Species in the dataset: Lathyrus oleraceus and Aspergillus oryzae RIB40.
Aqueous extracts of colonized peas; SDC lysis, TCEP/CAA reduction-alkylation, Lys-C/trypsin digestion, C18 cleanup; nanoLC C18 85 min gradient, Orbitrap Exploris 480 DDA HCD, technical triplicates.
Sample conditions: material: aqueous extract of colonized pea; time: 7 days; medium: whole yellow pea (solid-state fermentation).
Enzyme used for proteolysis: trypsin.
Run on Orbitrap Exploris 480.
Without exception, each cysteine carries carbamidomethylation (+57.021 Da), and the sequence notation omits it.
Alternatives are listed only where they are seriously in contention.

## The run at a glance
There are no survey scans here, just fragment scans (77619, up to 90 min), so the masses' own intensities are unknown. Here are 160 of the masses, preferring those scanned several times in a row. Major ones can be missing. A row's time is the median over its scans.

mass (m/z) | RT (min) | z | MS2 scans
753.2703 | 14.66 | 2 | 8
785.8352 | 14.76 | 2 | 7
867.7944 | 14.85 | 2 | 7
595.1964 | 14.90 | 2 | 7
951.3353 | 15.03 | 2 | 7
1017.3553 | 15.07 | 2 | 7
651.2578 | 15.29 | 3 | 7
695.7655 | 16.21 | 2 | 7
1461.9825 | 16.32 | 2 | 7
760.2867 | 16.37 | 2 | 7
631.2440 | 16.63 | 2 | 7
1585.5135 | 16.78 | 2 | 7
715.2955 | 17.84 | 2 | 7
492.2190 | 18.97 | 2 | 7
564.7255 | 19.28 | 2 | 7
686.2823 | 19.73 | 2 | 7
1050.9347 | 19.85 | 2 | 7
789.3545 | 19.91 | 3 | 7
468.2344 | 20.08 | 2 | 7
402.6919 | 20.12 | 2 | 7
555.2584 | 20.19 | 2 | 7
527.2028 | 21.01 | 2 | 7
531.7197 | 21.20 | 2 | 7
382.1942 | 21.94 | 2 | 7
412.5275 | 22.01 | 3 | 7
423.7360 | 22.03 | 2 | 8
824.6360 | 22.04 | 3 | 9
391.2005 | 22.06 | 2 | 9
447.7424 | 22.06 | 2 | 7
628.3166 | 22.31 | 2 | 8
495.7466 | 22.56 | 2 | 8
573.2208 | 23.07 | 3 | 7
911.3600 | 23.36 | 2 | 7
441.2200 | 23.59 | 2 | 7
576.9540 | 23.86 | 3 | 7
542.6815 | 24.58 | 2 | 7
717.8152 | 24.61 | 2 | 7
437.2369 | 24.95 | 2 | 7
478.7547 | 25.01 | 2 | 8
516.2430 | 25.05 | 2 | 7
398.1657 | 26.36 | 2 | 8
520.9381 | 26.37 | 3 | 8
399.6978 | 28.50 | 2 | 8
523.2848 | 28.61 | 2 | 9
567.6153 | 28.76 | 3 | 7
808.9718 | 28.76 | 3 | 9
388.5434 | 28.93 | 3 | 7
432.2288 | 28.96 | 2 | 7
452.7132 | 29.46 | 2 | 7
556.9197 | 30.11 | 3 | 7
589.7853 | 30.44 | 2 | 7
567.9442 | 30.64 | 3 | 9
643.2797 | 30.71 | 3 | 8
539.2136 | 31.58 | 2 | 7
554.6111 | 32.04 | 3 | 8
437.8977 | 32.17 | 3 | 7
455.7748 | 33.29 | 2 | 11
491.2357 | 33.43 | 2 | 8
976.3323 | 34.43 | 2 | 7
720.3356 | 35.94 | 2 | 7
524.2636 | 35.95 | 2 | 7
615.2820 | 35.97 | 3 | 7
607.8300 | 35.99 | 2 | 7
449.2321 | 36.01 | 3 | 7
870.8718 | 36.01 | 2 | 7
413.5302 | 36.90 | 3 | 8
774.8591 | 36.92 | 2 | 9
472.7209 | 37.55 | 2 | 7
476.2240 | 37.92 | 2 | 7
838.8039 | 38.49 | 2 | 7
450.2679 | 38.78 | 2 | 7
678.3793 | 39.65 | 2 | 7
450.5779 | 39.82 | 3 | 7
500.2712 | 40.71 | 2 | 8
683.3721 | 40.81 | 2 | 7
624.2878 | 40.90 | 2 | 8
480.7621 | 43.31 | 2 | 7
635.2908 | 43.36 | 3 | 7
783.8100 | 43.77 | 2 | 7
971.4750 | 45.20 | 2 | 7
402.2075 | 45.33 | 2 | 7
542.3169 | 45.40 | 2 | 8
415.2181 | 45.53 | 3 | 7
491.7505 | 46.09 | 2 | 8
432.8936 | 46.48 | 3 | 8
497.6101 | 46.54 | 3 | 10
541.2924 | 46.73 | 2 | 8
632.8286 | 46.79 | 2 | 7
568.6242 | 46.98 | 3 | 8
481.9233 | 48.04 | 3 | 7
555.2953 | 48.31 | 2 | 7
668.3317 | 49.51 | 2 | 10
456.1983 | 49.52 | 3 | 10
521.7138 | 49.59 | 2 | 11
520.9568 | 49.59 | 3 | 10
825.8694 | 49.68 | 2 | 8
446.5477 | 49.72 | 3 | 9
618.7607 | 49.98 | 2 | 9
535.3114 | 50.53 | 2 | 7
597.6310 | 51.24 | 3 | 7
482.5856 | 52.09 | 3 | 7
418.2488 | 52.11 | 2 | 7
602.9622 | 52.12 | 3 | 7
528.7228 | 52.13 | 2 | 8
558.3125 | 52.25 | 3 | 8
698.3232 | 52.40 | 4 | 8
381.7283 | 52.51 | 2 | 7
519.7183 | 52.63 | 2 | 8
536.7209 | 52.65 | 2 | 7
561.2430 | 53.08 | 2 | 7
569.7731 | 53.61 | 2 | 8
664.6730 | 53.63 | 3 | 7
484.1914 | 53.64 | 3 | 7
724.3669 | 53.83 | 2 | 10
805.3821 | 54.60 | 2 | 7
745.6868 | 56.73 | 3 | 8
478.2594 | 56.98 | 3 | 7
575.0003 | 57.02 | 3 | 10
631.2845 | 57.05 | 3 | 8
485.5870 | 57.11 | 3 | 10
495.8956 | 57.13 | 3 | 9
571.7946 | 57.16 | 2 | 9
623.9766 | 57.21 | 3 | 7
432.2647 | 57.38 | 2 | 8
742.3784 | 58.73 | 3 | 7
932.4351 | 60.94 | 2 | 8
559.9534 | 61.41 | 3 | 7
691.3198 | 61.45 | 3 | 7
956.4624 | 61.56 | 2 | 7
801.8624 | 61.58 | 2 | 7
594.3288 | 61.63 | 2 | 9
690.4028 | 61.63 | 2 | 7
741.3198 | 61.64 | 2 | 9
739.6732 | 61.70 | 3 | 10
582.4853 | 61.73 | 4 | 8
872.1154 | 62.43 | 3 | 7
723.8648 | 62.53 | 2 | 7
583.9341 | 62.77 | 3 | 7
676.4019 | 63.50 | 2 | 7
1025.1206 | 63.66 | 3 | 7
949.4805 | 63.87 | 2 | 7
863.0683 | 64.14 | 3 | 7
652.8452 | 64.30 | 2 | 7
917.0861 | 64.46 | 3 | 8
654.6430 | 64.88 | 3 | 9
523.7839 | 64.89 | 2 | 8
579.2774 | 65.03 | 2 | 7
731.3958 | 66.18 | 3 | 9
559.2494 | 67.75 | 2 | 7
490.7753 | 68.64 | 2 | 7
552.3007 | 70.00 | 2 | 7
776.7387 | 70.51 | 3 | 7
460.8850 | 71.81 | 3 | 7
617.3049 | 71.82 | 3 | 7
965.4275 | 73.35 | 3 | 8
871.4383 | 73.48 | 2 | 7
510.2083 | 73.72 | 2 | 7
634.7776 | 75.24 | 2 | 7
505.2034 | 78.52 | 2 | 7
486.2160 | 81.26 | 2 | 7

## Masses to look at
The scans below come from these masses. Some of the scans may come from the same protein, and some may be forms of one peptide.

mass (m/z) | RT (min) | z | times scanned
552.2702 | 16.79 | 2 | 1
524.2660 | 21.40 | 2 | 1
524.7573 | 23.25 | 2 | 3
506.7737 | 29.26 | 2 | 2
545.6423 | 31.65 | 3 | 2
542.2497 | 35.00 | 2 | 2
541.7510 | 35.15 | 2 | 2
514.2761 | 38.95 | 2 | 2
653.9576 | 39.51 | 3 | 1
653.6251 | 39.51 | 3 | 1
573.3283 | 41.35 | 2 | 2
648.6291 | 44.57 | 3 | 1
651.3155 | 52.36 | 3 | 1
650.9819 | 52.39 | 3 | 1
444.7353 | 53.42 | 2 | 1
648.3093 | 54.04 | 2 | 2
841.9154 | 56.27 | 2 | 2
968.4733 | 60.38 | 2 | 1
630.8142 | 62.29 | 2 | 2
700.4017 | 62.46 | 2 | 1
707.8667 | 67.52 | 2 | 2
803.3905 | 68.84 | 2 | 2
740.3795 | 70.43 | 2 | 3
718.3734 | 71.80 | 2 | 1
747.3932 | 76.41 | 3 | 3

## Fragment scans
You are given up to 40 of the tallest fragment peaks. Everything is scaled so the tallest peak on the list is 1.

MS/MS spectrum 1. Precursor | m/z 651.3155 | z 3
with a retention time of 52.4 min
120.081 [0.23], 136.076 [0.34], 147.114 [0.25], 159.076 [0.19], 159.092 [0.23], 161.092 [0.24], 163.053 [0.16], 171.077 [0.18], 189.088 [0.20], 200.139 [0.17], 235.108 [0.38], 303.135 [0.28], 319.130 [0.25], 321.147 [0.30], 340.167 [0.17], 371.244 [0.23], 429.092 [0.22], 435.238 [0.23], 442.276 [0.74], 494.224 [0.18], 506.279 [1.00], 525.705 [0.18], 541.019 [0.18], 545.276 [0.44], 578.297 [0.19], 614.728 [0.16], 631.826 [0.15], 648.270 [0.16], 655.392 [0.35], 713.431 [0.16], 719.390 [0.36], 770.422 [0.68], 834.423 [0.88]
Best candidate: TSTGFNGPGANIDNVALM[+15.9949]R selected as M+1
Est. probability: 80%
Not ruled out: TSTGFN[+0.9840]GPGANIDNVALM[+15.9949]R - 10%
Annotation for the first candidate: 435.238 = y3, 506.279 = y4, 719.390 = y6, 834.423 = y7, 189.088 = b2, 494.224 = b5, 371.244 = y3-CH4SO, 442.276 = y4-CH4SO, 655.392 = y6-CH4SO, 770.422 = y7-CH4SO, 171.077 = b2-H2O, 648.270 = b7-NH3, 161.092 = a2, 120.081 = Imm-F

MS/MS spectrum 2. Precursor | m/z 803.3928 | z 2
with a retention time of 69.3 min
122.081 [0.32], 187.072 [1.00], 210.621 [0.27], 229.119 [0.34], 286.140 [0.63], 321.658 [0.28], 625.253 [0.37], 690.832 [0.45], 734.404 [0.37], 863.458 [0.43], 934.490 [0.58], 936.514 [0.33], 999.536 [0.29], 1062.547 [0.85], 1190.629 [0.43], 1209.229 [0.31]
Best candidate: DAVEQGAAELDM[+15.9949]VLK selected as M+1
Est. probability: 99%
Not ruled out: none
Annotation: 734.404 = y6, 863.458 = y7, 934.490 = y8, 1062.547 = y10, 1190.629 = y11, 187.072 = b2, 286.140 = b3, 229.119 = int VE

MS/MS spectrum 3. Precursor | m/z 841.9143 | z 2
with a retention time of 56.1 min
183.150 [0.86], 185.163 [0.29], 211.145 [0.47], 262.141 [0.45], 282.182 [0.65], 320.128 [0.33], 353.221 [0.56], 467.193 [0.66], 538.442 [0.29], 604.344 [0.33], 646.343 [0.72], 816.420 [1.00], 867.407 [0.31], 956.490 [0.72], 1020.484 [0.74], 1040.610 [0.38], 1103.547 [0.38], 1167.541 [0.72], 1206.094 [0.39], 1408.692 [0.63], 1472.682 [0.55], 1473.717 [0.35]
Best candidate: PIAAYFGM[+15.9949]PDGSVSVR
Est. probability: 90%
Not ruled out: none
Annotation: 604.344 = y6, 816.420 = y8, 1020.484 = y10, 1167.541 = y11, 1472.682 = y14, 211.145 = b2, 282.182 = b3, 353.221 = b4, 867.407 = b8, 1103.547 = y11-CH4SO, 1408.692 = y14-CH4SO, 183.150 = a2

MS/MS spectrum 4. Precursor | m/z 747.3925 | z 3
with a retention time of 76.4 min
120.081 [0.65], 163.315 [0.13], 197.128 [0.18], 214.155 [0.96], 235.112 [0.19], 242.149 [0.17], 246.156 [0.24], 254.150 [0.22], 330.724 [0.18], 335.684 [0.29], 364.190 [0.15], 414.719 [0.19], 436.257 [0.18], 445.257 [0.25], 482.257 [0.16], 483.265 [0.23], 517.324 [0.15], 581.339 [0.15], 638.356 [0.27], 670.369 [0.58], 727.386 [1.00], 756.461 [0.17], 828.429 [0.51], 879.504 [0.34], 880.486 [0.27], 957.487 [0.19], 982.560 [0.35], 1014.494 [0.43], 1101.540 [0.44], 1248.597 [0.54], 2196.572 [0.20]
Best candidate: QIPGVLDVGIFSGETGPQAQAR
Est. probability: 99%
Not ruled out: none
Annotation: 246.156 = y2, 445.257 = y4, 670.369 = y6, 335.684 = y6++, 727.386 = y7, 364.190 = y7++, 828.429 = y8, 414.719 = y8++, 957.487 = y9, 1014.494 = y10, 1101.540 = y11, 1248.597 = y12, 242.149 = b2, 879.504 = b9, 214.155 = a2, 254.150 = int PGV, 482.257 = int PGVLD, 120.081 = Imm-F

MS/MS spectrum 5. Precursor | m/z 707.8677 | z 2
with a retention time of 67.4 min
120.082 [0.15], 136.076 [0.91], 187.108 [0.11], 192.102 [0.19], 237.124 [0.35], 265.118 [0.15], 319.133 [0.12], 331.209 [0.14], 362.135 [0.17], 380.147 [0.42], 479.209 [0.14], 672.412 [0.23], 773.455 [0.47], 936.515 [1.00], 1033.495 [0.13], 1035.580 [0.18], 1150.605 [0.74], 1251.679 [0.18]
Best candidate: YTDVYTDILGVR
Est. probability: 90%
Not ruled out: none
Annotation: 331.209 = y3, 672.412 = y6, 773.455 = y7, 936.515 = y8, 1035.580 = y9, 1150.605 = y10, 1251.679 = y11, 265.118 = b2, 380.147 = b3, 479.209 = b4, 362.135 = b3-H2O, 237.124 = a2, 136.076 = Imm-Y

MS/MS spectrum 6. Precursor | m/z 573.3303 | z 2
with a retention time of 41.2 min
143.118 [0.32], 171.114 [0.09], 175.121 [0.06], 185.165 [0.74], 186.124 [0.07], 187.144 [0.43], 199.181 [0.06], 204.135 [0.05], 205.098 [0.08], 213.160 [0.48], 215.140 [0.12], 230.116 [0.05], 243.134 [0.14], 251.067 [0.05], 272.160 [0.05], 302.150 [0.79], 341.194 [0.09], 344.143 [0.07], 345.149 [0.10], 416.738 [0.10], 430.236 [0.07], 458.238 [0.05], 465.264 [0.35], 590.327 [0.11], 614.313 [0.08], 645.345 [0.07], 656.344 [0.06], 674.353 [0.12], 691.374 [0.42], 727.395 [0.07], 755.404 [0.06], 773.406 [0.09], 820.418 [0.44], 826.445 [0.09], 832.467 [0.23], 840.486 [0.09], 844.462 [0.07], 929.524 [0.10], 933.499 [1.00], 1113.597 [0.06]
Best candidate: VILETSQLSR
Est. probability: 99%
Not ruled out: none
Annotation: 175.121 = y1, 590.327 = y5, 691.374 = y6, 820.418 = y7, 933.499 = y8, 213.160 = b2, 674.353 = y6-NH3, 185.165 = a2, 215.140 = int LE-CO, 243.134 = int LE

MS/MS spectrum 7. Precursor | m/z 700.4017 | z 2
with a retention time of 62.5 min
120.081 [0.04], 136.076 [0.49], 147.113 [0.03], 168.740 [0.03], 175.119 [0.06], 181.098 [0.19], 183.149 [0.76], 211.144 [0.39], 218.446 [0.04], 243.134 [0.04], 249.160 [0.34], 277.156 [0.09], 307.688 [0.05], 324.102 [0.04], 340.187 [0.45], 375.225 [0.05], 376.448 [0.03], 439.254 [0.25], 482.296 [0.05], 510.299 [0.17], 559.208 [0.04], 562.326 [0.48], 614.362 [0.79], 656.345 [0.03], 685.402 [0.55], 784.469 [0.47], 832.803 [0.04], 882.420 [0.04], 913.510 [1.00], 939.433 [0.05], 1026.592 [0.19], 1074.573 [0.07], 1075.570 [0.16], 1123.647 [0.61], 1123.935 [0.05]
Best candidate: YIPIEVAPIAASR
Est. probability: 99%
Not ruled out: none
Annotation: 175.119 = y1, 614.362 = y6, 307.688 = y6++, 685.402 = y7, 784.469 = y8, 913.510 = y9, 1026.592 = y10, 1123.647 = y11, 562.326 = y11++, 277.156 = b2, 249.160 = a2, 183.149 = int IP-CO, 211.144 = int IP, 243.134 = int IE, 340.187 = int PIE, 439.254 = int PIEV, 136.076 = Imm-Y

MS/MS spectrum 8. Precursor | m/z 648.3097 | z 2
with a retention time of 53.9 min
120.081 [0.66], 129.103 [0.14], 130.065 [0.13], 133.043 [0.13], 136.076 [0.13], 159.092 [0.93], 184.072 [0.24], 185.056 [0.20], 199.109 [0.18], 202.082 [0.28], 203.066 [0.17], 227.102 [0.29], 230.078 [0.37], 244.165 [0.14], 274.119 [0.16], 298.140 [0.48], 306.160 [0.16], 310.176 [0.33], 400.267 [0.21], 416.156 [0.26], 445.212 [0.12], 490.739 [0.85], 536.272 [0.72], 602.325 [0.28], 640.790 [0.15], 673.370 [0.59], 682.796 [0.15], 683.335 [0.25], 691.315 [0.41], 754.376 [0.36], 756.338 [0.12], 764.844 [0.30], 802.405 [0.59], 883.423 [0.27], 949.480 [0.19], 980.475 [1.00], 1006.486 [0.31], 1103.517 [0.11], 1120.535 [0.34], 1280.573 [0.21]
Best candidate: DSLPEAFPEYK
Est. probability: 99%
Not ruled out: none
Annotation: 310.176 = y2, 536.272 = y4, 683.335 = y5, 754.376 = y6, 883.423 = y7, 980.475 = y8, 490.739 = y8++, 203.066 = b2, 129.103 = y1-H2O, 185.056 = b2-H2O, 298.140 = b3-H2O, 199.109 = int PE-CO, 227.102 = int PE, 445.212 = int PEAF, 120.081 = Imm-F, 136.076 = Imm-Y
Probably co-isolated: NDWFTCNGFEASDRPK, 3+, precursor 648.61. Ions: 230.078 = b2, 244.165 = y2, 400.267 = y3, 416.156 = b3, 602.325 = y5, 802.405 = y7, 1120.535 = y10, 1280.573 = y11

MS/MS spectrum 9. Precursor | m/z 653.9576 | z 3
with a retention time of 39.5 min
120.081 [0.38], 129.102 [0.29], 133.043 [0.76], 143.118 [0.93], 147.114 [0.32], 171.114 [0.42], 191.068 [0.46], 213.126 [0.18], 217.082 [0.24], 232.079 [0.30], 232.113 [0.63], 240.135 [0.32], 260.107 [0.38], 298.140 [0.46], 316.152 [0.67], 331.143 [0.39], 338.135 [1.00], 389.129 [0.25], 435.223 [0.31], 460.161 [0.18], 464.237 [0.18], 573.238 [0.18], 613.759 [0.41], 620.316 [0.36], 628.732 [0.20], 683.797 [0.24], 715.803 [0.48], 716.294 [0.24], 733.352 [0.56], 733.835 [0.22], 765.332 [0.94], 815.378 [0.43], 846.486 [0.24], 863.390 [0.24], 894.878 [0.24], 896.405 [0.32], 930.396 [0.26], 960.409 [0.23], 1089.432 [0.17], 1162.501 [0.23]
Best candidate: VACVVGFHEGM[+15.9949]YETSEK selected as M+1
Est. probability: 99%
Not ruled out: none
Annotation: 147.114 = y1, 464.237 = y4, 960.409 = y8, 1089.432 = y9, 613.759 = y10++, 715.803 = y12++, 765.332 = y13++, 894.878 = y15++, 930.396 = y16++, 171.114 = b2, 331.143 = b3, 683.797 = b12++, 129.102 = y1-H2O, 896.405 = y8-CH4SO, 1162.501 = y10-CH4SO, 143.118 = a2, 120.081 = Imm-F, 133.043 = Imm-C(cam)

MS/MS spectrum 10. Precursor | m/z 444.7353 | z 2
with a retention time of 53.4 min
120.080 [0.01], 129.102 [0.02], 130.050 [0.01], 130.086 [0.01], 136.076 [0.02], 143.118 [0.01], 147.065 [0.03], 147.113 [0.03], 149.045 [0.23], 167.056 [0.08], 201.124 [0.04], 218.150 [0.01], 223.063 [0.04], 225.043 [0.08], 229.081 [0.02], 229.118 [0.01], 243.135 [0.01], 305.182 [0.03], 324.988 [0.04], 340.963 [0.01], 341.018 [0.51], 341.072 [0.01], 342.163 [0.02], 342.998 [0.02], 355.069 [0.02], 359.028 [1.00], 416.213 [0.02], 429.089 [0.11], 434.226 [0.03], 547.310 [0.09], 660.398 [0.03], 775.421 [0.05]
Best candidate: [+42.0106]-ADLIESAK
Est. probability: 90%
Not ruled out: none
Annotation: 147.113 = y1, 218.150 = y2, 305.182 = y3, 434.226 = y4, 547.310 = y5, 660.398 = y6, 775.421 = y7, 229.081 = b2, 342.163 = b3, 129.102 = y1-H2O, 130.086 = y1-NH3, 201.124 = y2-NH3, 416.213 = y4-H2O

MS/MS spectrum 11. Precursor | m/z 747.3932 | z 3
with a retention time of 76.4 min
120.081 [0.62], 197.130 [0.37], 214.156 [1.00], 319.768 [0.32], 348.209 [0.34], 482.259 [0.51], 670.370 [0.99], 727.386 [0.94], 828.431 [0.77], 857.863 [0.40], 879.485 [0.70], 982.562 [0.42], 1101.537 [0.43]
The same precursor as scan 4 and at about the same time. Shared peaks include scan 4's b9, y6, y7, y8 and y11.
Best candidate: QIPGVLDVGIFSGETGPQAQAR
Est. probability: 60%
Not ruled out: none
Annotation: 670.370 = y6, 727.386 = y7, 828.431 = y8, 1101.537 = y11, 879.485 = b9, 214.156 = a2, 482.259 = int PGVLD, 120.081 = Imm-F

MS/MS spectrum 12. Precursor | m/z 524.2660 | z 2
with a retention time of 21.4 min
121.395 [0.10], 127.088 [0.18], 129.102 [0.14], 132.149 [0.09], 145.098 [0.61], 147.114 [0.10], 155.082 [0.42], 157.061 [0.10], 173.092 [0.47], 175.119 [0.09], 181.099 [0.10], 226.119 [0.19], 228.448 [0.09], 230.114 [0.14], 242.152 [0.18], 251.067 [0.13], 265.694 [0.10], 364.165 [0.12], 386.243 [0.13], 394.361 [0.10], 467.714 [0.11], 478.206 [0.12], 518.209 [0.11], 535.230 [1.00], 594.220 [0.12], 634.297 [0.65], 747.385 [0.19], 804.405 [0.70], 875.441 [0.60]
Best candidate: ATAGLVGNGCK
Est. probability: 99%
Not ruled out: none
Annotation: 147.114 = y1, 364.165 = y3, 478.206 = y4, 535.230 = y5, 634.297 = y6, 747.385 = y7, 804.405 = y8, 875.441 = y9, 173.092 = b2, 129.102 = y1-H2O, 518.209 = y5-NH3, 155.082 = b2-H2O, 226.119 = b3-H2O, 145.098 = a2, 230.114 = int TAG, 242.152 = int AGL

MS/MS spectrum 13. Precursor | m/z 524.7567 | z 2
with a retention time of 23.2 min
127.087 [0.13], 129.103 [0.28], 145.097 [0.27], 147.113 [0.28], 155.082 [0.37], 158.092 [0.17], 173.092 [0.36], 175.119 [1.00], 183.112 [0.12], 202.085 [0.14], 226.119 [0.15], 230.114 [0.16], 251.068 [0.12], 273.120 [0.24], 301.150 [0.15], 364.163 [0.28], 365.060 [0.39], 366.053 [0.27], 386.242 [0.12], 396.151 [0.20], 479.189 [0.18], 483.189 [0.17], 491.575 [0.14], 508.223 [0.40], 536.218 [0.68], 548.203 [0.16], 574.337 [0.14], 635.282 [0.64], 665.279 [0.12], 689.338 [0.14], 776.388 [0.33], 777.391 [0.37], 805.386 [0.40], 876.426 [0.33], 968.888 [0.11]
Compared with scan 12, this peptide measures about 0.98 Da heavier. The peaks in common include that scan's b2, y1 and y3. Moved by the same mass: that scan's y4 to 479.189, y5 to 536.218, y6 to 635.282, y8 to 805.386, y9 to 876.426.
Best candidate: ATAGLVGN[+0.9840]GCK
Est. probability: 98%
Not ruled out: none
Annotation: 147.113 = y1, 364.163 = y3, 479.189 = y4, 536.218 = y5, 635.282 = y6, 805.386 = y8, 876.426 = y9, 173.092 = b2, 301.150 = b4, 129.103 = y1-H2O, 155.082 = b2-H2O, 226.119 = b3-H2O, 145.097 = a2, 230.114 = int TAG

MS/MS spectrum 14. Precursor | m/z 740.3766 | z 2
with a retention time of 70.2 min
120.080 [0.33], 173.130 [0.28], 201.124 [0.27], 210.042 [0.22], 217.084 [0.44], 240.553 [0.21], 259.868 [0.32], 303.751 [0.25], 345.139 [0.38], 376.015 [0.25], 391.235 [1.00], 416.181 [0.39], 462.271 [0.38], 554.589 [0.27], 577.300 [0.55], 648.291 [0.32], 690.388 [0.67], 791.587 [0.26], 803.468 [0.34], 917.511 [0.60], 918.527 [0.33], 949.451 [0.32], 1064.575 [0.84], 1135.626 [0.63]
Best candidate: TDQAFNIIDAPFK
Est. probability: 99%
Not ruled out: none
Annotation: 391.235 = y3, 462.271 = y4, 577.300 = y5, 690.388 = y6, 803.468 = y7, 917.511 = y8, 1064.575 = y9, 1135.626 = y10, 217.084 = b2, 345.139 = b3, 416.181 = b4, 120.080 = Imm-F

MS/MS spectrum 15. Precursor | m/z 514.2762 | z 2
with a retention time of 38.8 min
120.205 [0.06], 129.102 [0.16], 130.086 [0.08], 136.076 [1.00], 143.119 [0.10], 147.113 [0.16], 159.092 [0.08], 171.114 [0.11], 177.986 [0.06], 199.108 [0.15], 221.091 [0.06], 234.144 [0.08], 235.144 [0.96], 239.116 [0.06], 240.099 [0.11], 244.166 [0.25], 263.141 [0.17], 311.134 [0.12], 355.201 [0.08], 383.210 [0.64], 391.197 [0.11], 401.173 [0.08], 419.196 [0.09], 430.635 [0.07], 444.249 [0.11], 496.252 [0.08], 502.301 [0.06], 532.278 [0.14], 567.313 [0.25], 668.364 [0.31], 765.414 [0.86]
Best candidate: YVPTGYLSK
Est. probability: 99%
Not ruled out: none
Annotation: 147.113 = y1, 234.144 = y2, 567.313 = y5, 668.364 = y6, 765.414 = y7, 383.210 = y7++, 263.141 = b2, 129.102 = y1-H2O, 130.086 = y1-NH3, 235.144 = a2, 171.114 = int PT-CO, 199.108 = int PT, 221.091 = int GY, 419.196 = int PTGY, 532.278 = int PTGYL, 136.076 = Imm-Y

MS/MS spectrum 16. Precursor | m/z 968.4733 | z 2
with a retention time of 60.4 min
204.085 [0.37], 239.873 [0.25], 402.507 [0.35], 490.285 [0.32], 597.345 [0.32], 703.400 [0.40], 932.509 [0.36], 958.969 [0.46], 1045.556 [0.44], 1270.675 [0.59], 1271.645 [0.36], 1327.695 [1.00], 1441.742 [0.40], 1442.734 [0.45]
Best candidate: TSTGFNGPGANIDNVALMR selected as M+1
Est. probability: 90%
Not ruled out: none
Annotation: 490.285 = y4, 703.400 = y6, 1045.556 = y9, 1270.675 = y12, 1327.695 = y13, 1441.742 = y14, 958.969 = p-H2O++, 1442.734 = y14 iso1

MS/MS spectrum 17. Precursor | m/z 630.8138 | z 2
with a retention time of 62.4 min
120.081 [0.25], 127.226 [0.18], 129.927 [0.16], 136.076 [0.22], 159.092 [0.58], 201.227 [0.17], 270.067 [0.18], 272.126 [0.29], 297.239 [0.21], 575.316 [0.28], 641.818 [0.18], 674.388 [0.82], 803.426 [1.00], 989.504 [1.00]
Best candidate: DGVWEVEALSR
Est. probability: 90%
Not ruled out: none
Annotation: 575.316 = y5, 674.388 = y6, 803.426 = y7, 989.504 = y8, 272.126 = b3, 159.092 = Imm-W

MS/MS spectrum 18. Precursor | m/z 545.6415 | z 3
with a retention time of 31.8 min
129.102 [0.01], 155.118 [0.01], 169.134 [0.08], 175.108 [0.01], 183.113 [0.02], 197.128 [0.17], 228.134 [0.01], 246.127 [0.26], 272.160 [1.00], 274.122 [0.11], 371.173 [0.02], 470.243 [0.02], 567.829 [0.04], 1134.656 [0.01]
Best candidate: LNTTAPEGAPKPTPLK
Est. probability: 60%
Not ruled out: none
Annotation: 1134.656 = y11, 567.829 = y11++, 228.134 = b2, 129.102 = y1-H2O

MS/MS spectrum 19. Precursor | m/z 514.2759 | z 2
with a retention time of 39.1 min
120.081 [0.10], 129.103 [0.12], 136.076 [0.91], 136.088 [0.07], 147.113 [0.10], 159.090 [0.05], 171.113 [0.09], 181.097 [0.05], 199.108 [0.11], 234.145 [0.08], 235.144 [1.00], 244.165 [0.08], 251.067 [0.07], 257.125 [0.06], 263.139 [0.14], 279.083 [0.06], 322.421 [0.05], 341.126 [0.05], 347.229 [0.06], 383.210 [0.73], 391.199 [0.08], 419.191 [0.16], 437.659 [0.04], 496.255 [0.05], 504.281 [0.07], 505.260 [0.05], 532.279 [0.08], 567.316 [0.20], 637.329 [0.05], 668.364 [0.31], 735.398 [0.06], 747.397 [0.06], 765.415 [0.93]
Same precursor as scan 15 and at about the same time. The peaks in common include scan 15's b2, y1, y2, y5, y6, y7 and y7++.
Best candidate: YVPTGYLSK
Est. probability: 99%
Not ruled out: none
Annotation: 147.113 = y1, 234.145 = y2, 347.229 = y3, 567.316 = y5, 668.364 = y6, 765.415 = y7, 383.210 = y7++, 263.139 = b2, 129.103 = y1-H2O, 747.397 = y7-H2O, 235.144 = a2, 171.113 = int PT-CO, 181.097 = int PT-H2O, 199.108 = int PT, 419.191 = int PTGY, 532.279 = int PTGYL, 136.076 = Imm-Y

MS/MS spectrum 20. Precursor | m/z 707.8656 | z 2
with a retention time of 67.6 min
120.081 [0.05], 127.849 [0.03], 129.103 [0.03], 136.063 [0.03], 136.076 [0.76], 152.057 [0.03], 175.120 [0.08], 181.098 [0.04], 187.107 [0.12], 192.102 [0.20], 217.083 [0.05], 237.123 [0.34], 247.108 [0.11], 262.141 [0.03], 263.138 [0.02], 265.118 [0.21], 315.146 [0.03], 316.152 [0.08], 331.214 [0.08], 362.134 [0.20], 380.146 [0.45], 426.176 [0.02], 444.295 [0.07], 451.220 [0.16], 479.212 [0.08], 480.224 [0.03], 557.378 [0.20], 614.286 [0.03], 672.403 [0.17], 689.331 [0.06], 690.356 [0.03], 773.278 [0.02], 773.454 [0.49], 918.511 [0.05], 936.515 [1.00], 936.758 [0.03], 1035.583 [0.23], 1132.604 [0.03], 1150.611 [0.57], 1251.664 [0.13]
Same precursor as scan 5 and at about the same time. Recurring here: that scan's b4, y3, y6, y7, y8, y9, y10 and y11.
Best candidate: YTDVYTDILGVR
Est. probability: 99%
Not ruled out: none
Annotation: 175.120 = y1, 331.214 = y3, 444.295 = y4, 557.378 = y5, 672.403 = y6, 773.454 = y7, 936.515 = y8, 1035.583 = y9, 1150.611 = y10, 1251.664 = y11, 265.118 = b2, 380.146 = b3, 479.212 = b4, 918.511 = y8-H2O, 1132.604 = y10-H2O, 247.108 = b2-H2O, 362.134 = b3-H2O, 237.123 = a2, 451.220 = a4, 217.083 = int TD, 263.138 = int VY, 316.152 = int TDV, 136.076 = Imm-Y

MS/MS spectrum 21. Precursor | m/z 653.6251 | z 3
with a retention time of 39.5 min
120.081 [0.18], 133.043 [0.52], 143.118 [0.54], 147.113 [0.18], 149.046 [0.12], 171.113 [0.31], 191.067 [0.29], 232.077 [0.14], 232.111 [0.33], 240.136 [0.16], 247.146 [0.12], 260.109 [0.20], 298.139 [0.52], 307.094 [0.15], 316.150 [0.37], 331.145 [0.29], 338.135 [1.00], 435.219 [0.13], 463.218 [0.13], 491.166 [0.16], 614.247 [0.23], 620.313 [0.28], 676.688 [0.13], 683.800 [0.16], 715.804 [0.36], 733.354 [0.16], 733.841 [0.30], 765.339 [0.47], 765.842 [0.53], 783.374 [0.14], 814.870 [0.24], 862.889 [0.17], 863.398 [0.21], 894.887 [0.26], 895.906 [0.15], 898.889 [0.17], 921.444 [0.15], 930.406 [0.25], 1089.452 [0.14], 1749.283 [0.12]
Best candidate: VACVVGFHEGM[+15.9949]YETSEK
Est. probability: 99%
Not ruled out: none
Annotation: 147.113 = y1, 1089.452 = y9, 715.804 = y12++, 765.339 = y13++, 814.870 = y14++, 894.887 = y15++, 930.406 = y16++, 171.113 = b2, 331.145 = b3, 683.800 = b12++, 862.889 = y15-CH4SO++, 143.118 = a2, 120.081 = Imm-F, 133.043 = Imm-C(cam), 765.842 = y13++ iso1, 863.398 = y15-CH4SO++ iso1

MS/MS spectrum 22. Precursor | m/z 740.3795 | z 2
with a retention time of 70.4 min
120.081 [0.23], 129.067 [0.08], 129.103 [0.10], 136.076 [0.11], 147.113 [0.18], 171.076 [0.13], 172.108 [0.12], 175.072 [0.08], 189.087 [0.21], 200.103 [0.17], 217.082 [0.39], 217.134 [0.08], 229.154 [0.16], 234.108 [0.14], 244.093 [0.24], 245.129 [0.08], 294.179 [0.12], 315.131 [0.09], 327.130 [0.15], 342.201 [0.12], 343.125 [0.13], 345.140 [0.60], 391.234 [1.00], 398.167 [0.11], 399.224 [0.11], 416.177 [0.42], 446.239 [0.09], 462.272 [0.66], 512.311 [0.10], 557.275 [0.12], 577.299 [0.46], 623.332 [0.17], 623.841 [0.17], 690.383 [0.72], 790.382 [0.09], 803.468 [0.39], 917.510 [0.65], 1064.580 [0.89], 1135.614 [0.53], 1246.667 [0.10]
The same precursor as scan 14 and at about the same time. The peaks in common include scan 14's y3, y4, y5, y6, y7, y8, y9 and y10.
Best candidate: TDQAFNIIDAPFK
Est. probability: 99%
Not ruled out: none
Annotation: 147.113 = y1, 294.179 = y2, 391.234 = y3, 462.272 = y4, 577.299 = y5, 690.383 = y6, 803.468 = y7, 917.510 = y8, 1064.580 = y9, 1135.614 = y10, 217.082 = b2, 345.140 = b3, 416.177 = b4, 790.382 = b7, 129.103 = y1-H2O, 623.332 = y11-H2O++, 327.130 = b3-H2O, 398.167 = b4-H2O, 189.087 = a2, 172.108 = int QA-CO, 200.103 = int QA, 217.134 = int PF-CO, 244.093 = int DQ, 245.129 = int PF, 315.131 = int DQA, 342.201 = int IID, 446.239 = int AFNI, 120.081 = Imm-F

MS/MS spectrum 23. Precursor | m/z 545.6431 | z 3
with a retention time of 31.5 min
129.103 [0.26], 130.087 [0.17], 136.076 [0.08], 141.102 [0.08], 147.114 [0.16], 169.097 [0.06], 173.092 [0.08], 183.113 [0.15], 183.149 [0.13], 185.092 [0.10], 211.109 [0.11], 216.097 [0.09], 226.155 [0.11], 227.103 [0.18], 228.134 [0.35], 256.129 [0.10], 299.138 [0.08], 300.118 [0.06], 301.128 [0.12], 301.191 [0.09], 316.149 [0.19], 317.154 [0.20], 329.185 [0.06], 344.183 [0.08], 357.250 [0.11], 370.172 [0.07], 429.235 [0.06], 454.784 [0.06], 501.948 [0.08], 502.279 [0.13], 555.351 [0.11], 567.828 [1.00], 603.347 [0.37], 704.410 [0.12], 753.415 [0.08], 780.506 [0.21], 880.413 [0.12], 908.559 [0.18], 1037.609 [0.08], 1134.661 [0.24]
Best candidate: LNTTAPEGAPKPTPLK
Est. probability: 99%
Not ruled out: none
Annotation: 147.114 = y1, 357.250 = y3, 555.351 = y5, 780.506 = y7, 908.559 = y9, 454.784 = y9++, 1037.609 = y10, 1134.661 = y11, 567.828 = y11++, 603.347 = y12++, 228.134 = b2, 329.185 = b3, 129.103 = y1-H2O, 130.087 = y1-NH3, 211.109 = b2-NH3, 301.191 = a3, 141.102 = int AP-CO, 169.097 = int AP, 173.092 = int TA, 216.097 = int NT, 226.155 = int PK, 227.103 = int PE

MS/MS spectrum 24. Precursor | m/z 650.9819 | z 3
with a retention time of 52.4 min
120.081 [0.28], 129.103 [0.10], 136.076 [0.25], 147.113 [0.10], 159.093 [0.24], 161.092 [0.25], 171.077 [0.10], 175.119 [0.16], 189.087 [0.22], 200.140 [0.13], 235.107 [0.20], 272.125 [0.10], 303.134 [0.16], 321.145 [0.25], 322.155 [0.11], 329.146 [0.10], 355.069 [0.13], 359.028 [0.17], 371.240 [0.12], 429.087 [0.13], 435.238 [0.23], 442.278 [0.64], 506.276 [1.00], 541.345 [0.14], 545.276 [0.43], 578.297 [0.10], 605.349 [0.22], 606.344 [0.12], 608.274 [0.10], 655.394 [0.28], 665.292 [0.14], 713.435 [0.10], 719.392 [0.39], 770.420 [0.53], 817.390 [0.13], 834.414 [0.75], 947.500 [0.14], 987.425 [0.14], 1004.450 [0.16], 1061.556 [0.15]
Best candidate: TSTGFNGPGANIDNVALM[+15.9949]R
Est. probability: 99%
Not ruled out: none
Annotation: 175.119 = y1, 322.155 = y2, 435.238 = y3, 506.276 = y4, 605.349 = y5, 719.392 = y6, 834.414 = y7, 947.500 = y8, 1061.556 = y9, 189.087 = b2, 608.274 = b6, 665.292 = b7, 1004.450 = b11, 371.240 = y3-CH4SO, 442.278 = y4-CH4SO, 541.345 = y5-CH4SO, 655.394 = y6-CH4SO, 770.420 = y7-CH4SO, 817.390 = y7-NH3, 171.077 = b2-H2O, 272.125 = b3-H2O, 329.146 = b4-H2O, 987.425 = b11-NH3, 161.092 = a2, 120.081 = Imm-F

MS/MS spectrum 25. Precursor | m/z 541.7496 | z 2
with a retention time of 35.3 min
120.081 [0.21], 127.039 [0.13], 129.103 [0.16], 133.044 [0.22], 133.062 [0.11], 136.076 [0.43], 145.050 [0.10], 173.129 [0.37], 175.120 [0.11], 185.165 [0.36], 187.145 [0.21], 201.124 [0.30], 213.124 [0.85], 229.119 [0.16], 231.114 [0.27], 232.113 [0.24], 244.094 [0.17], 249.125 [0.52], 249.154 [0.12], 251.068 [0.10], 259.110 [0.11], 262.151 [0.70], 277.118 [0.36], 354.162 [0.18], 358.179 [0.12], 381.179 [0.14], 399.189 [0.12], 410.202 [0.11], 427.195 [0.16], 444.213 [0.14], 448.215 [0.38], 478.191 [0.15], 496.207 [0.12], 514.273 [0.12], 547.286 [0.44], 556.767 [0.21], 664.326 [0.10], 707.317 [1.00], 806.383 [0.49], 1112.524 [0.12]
Best candidate: EFVCVADSR
Est. probability: 99%
Not ruled out: none
Annotation: 175.120 = y1, 262.151 = y2, 448.215 = y4, 547.286 = y5, 707.317 = y6, 354.162 = y6++, 806.383 = y7, 277.118 = b2, 259.110 = b2-H2O, 358.179 = b3-H2O, 249.125 = a2, 120.081 = Imm-F, 133.044 = Imm-C(cam)

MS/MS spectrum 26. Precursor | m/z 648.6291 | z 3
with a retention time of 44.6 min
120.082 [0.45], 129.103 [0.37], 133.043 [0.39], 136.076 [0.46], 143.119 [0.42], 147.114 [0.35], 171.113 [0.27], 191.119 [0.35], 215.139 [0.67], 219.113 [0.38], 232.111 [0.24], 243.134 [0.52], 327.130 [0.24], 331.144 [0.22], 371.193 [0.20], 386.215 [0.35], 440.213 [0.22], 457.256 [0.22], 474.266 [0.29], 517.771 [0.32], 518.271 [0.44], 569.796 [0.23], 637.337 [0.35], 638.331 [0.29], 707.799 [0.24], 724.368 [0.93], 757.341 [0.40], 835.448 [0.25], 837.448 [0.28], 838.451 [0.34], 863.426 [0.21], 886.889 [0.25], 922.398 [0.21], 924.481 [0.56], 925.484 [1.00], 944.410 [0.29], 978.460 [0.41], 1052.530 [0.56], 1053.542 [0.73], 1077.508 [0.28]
Best candidate: VACVVGFHEGMYETSEK selected as M+1
Est. probability: 90%
Not ruled out: none
Annotation: 147.114 = y1, 944.410 = y8, 707.799 = y12++, 757.341 = y13++, 886.889 = y15++, 922.398 = y16++, 171.113 = b2, 331.144 = b3, 129.103 = y1-H2O, 143.119 = a2, 120.082 = Imm-F, 133.043 = Imm-C(cam), 136.076 = Imm-Y

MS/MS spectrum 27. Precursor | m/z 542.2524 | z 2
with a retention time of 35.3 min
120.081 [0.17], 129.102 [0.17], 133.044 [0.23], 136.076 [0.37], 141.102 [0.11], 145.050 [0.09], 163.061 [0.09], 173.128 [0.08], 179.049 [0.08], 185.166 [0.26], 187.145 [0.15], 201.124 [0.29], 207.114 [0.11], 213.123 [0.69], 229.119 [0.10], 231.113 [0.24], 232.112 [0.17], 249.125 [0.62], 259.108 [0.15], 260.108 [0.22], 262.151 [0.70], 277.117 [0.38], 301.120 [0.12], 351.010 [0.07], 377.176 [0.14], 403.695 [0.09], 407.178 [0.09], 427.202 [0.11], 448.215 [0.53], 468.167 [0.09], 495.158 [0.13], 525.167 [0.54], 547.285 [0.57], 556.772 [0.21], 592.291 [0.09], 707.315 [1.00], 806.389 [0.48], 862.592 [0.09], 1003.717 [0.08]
Best candidate: EFVCVADSR selected as M+1
Est. probability: 99%
Not ruled out: none
Annotation: 262.151 = y2, 377.176 = y3, 448.215 = y4, 547.285 = y5, 707.315 = y6, 806.389 = y7, 403.695 = y7++, 277.117 = b2, 259.108 = b2-H2O, 249.125 = a2, 232.112 = int VC-CO, 260.108 = int VC, 120.081 = Imm-F, 133.044 = Imm-C(cam)

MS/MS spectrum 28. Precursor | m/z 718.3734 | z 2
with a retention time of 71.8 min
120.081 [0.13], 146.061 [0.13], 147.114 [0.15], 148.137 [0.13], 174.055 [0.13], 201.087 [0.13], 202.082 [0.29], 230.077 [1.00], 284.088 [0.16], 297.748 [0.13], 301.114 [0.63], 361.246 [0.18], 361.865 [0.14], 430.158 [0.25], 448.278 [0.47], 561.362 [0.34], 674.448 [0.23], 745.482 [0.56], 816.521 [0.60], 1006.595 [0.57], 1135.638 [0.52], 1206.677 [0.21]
Best candidate: NDAEW[+3.9949]AALISTIK
Est. probability: 90%
Not ruled out: none
Annotation: 147.114 = y1, 361.246 = y3, 448.278 = y4, 561.362 = y5, 674.448 = y6, 745.482 = y7, 816.521 = y8, 1006.595 = y9, 1135.638 = y10, 1206.677 = y11, 230.077 = b2, 301.114 = b3, 430.158 = b4, 284.088 = b3-NH3, 202.082 = a2, 201.087 = int AE

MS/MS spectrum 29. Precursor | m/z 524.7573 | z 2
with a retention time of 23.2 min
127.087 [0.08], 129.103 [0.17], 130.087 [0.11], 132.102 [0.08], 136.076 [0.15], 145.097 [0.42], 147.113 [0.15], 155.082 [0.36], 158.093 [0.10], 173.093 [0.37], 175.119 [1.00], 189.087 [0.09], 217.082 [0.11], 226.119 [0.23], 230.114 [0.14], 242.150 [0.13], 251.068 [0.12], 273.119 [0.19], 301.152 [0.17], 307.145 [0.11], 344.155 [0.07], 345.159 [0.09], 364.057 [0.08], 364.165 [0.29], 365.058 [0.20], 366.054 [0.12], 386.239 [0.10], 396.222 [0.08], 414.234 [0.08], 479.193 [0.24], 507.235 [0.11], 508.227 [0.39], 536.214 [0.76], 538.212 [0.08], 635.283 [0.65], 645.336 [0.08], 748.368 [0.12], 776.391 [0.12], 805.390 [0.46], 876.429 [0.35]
Same precursor as scan 13 and at about the same time. Recurring here: scan 13's b4, y1, y3, y4, y5, y6, y8 and y9.
Best candidate: ATAGLVGN[+0.9840]GCK
Est. probability: 99%
Not ruled out: none
Annotation: 147.113 = y1, 307.145 = y2, 364.165 = y3, 479.193 = y4, 536.214 = y5, 635.283 = y6, 748.368 = y7, 805.390 = y8, 876.429 = y9, 173.093 = b2, 301.152 = b4, 414.234 = b5, 129.103 = y1-H2O, 130.087 = y1-NH3, 155.082 = b2-H2O, 226.119 = b3-H2O, 396.222 = b5-H2O, 145.097 = a2, 386.239 = a5, 230.114 = int TAG, 242.150 = int AGL

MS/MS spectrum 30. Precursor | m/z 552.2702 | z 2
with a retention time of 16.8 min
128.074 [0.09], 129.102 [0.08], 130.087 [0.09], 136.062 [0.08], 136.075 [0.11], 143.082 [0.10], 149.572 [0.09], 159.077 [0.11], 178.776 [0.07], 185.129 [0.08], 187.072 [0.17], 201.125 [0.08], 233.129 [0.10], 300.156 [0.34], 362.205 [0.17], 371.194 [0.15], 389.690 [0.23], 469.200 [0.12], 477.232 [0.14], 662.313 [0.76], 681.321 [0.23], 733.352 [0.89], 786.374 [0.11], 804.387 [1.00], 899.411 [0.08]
Best candidate: ADIAAGQDGTGK
Est. probability: 99%
Not ruled out: none
Annotation: 362.205 = y4, 477.232 = y5, 662.313 = y7, 733.352 = y8, 804.387 = y9, 187.072 = b2, 300.156 = b3, 371.194 = b4, 129.102 = y1-H2O, 130.087 = y1-NH3, 786.374 = y9-H2O, 159.077 = a2, 143.082 = int AA, 185.129 = int IA

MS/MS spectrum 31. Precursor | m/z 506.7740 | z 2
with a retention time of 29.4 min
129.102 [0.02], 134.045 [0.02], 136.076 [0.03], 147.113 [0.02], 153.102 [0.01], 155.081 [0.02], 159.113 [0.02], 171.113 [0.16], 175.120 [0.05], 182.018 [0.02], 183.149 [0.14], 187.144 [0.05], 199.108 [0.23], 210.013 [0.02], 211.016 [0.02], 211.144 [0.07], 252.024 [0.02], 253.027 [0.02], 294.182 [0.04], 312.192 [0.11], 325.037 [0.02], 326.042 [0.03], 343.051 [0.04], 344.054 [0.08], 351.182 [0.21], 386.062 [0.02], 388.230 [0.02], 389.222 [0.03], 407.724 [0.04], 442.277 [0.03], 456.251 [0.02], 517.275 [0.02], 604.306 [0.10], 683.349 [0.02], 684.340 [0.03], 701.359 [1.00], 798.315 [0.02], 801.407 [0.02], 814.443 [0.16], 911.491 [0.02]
Best candidate: TPLPSEVNR
Est. probability: 99%
Not ruled out: none
Annotation: 175.120 = y1, 388.230 = y3, 517.275 = y4, 604.306 = y5, 701.359 = y6, 351.182 = y6++, 814.443 = y7, 407.724 = y7++, 911.491 = y8, 456.251 = y8++, 199.108 = b2, 312.192 = b3, 683.349 = y6-H2O, 684.340 = y6-NH3, 294.182 = b3-H2O, 171.113 = a2, 183.149 = int PL-CO, 211.144 = int PL

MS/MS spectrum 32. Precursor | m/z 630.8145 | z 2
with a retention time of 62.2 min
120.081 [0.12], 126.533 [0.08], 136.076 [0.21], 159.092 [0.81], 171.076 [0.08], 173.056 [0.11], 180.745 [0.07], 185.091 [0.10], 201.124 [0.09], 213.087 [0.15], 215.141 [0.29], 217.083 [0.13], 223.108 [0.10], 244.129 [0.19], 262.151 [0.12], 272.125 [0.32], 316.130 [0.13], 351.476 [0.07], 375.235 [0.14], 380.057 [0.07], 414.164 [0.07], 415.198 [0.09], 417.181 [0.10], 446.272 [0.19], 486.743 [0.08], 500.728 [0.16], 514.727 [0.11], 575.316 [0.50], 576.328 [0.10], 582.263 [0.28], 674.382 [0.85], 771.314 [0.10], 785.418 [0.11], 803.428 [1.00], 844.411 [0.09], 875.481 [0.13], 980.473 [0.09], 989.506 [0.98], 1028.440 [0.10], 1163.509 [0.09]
The same precursor as scan 17 and at about the same time. The peaks in common include that scan's b3, y5, y6, y7 and y8.
Best candidate: DGVWEVEALSR
Est. probability: 99%
Not ruled out: none
Annotation: 262.151 = y2, 375.235 = y3, 446.272 = y4, 575.316 = y5, 674.382 = y6, 803.428 = y7, 989.506 = y8, 173.056 = b2, 272.125 = b3, 785.418 = y7-H2O, 486.743 = y8-NH3++, 244.129 = a3, 201.124 = int LS, 316.130 = int WE, 415.198 = int VWE, 159.092 = Imm-W

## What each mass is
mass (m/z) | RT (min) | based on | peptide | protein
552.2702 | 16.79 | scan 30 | ADIAAGQDGTGK | Ribose-5-phosphate isomerase (Q2UI33)
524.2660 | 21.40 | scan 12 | ATAGLVGNGCK | deoxyribose-phosphate aldolase (Q2U4H5)
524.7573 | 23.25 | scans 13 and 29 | ATAGLVGN[+0.9840]GCK | deoxyribose-phosphate aldolase (Q2U4H5)
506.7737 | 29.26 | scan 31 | TPLPSEVNR | deoxyribose-phosphate aldolase (Q2U4H5)
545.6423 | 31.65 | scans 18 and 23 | LNTTAPEGAPKPTPLK | Ribose-5-phosphate isomerase (Q2UI33)
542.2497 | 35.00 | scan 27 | EFVCVADSR selected as M+1 | Ribose-5-phosphate isomerase (Q2UI33)
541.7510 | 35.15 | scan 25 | EFVCVADSR | Ribose-5-phosphate isomerase (Q2UI33)
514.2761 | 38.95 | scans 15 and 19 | YVPTGYLSK | Ribose-5-phosphate isomerase (Q2UI33)
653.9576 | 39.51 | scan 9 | VACVVGFHEGM[+15.9949]YETSEK selected as M+1 | deoxyribose-phosphate aldolase (Q2U4H5)
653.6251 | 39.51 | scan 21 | VACVVGFHEGM[+15.9949]YETSEK | deoxyribose-phosphate aldolase (Q2U4H5)
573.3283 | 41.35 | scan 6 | VILETSQLSR | deoxyribose-phosphate aldolase (Q2U4H5)
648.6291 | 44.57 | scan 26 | VACVVGFHEGMYETSEK selected as M+1 | deoxyribose-phosphate aldolase (Q2U4H5)
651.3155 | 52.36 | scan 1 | TSTGFNGPGANIDNVALM[+15.9949]R selected as M+1 (uncertain) | deoxyribose-phosphate aldolase (Q2U4H5)
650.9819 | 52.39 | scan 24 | TSTGFNGPGANIDNVALM[+15.9949]R | deoxyribose-phosphate aldolase (Q2U4H5)
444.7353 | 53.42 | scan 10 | [+42.0106]-ADLIESAK | Ribose-5-phosphate isomerase (Q2UI33)
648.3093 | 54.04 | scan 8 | DSLPEAFPEYK | deoxyribose-phosphate aldolase (Q2U4H5)
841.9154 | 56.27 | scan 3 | PIAAYFGM[+15.9949]PDGSVSVR | Ribose-5-phosphate isomerase (Q2UI33)
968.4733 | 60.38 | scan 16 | TSTGFNGPGANIDNVALMR selected as M+1 | deoxyribose-phosphate aldolase (Q2U4H5)
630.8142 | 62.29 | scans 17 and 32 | DGVWEVEALSR | Ribose-5-phosphate isomerase (Q2UI33)
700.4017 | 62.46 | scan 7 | YIPIEVAPIAASR | Ribose-5-phosphate isomerase (Q2UI33)
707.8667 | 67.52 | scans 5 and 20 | YTDVYTDILGVR | deoxyribose-phosphate aldolase (Q2U4H5)
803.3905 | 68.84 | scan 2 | DAVEQGAAELDM[+15.9949]VLK selected as M+1 | deoxyribose-phosphate aldolase (Q2U4H5)
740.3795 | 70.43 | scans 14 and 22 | TDQAFNIIDAPFK | Ribose-5-phosphate isomerase (Q2UI33)
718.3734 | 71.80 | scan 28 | NDAEW[+3.9949]AALISTIK | deoxyribose-phosphate aldolase (Q2U4H5)
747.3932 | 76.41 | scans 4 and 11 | QIPGVLDVGIFSGETGPQAQAR | Ribose-5-phosphate isomerase (Q2UI33)

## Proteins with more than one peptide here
- Scans 1, 2, 5, 6, 8, 9, 12, 13, 16, 20, 21, 24, 26, 28, 29 and 31: 9 peptides of deoxyribose-phosphate aldolase (AO090020000341, Q2U4H5). These scans cover residues 6-38, 91-107, 113-127, 136-147, 158-167 and 187-216 of its 719 residues.
- Scans 3, 4, 7, 10, 14, 15, 17, 19, 22, 23, 25, 27, 30 and 32: 10 peptides of Ribose-5-phosphate isomerase (AO090023000209, Q2UI33). These scans cover residues 2-9, 55-63, 121-129, 141-153, 170-198, 204-226, 230-251 and 259-274 of its 278 residues. Scans 11 and 18 may belong here too.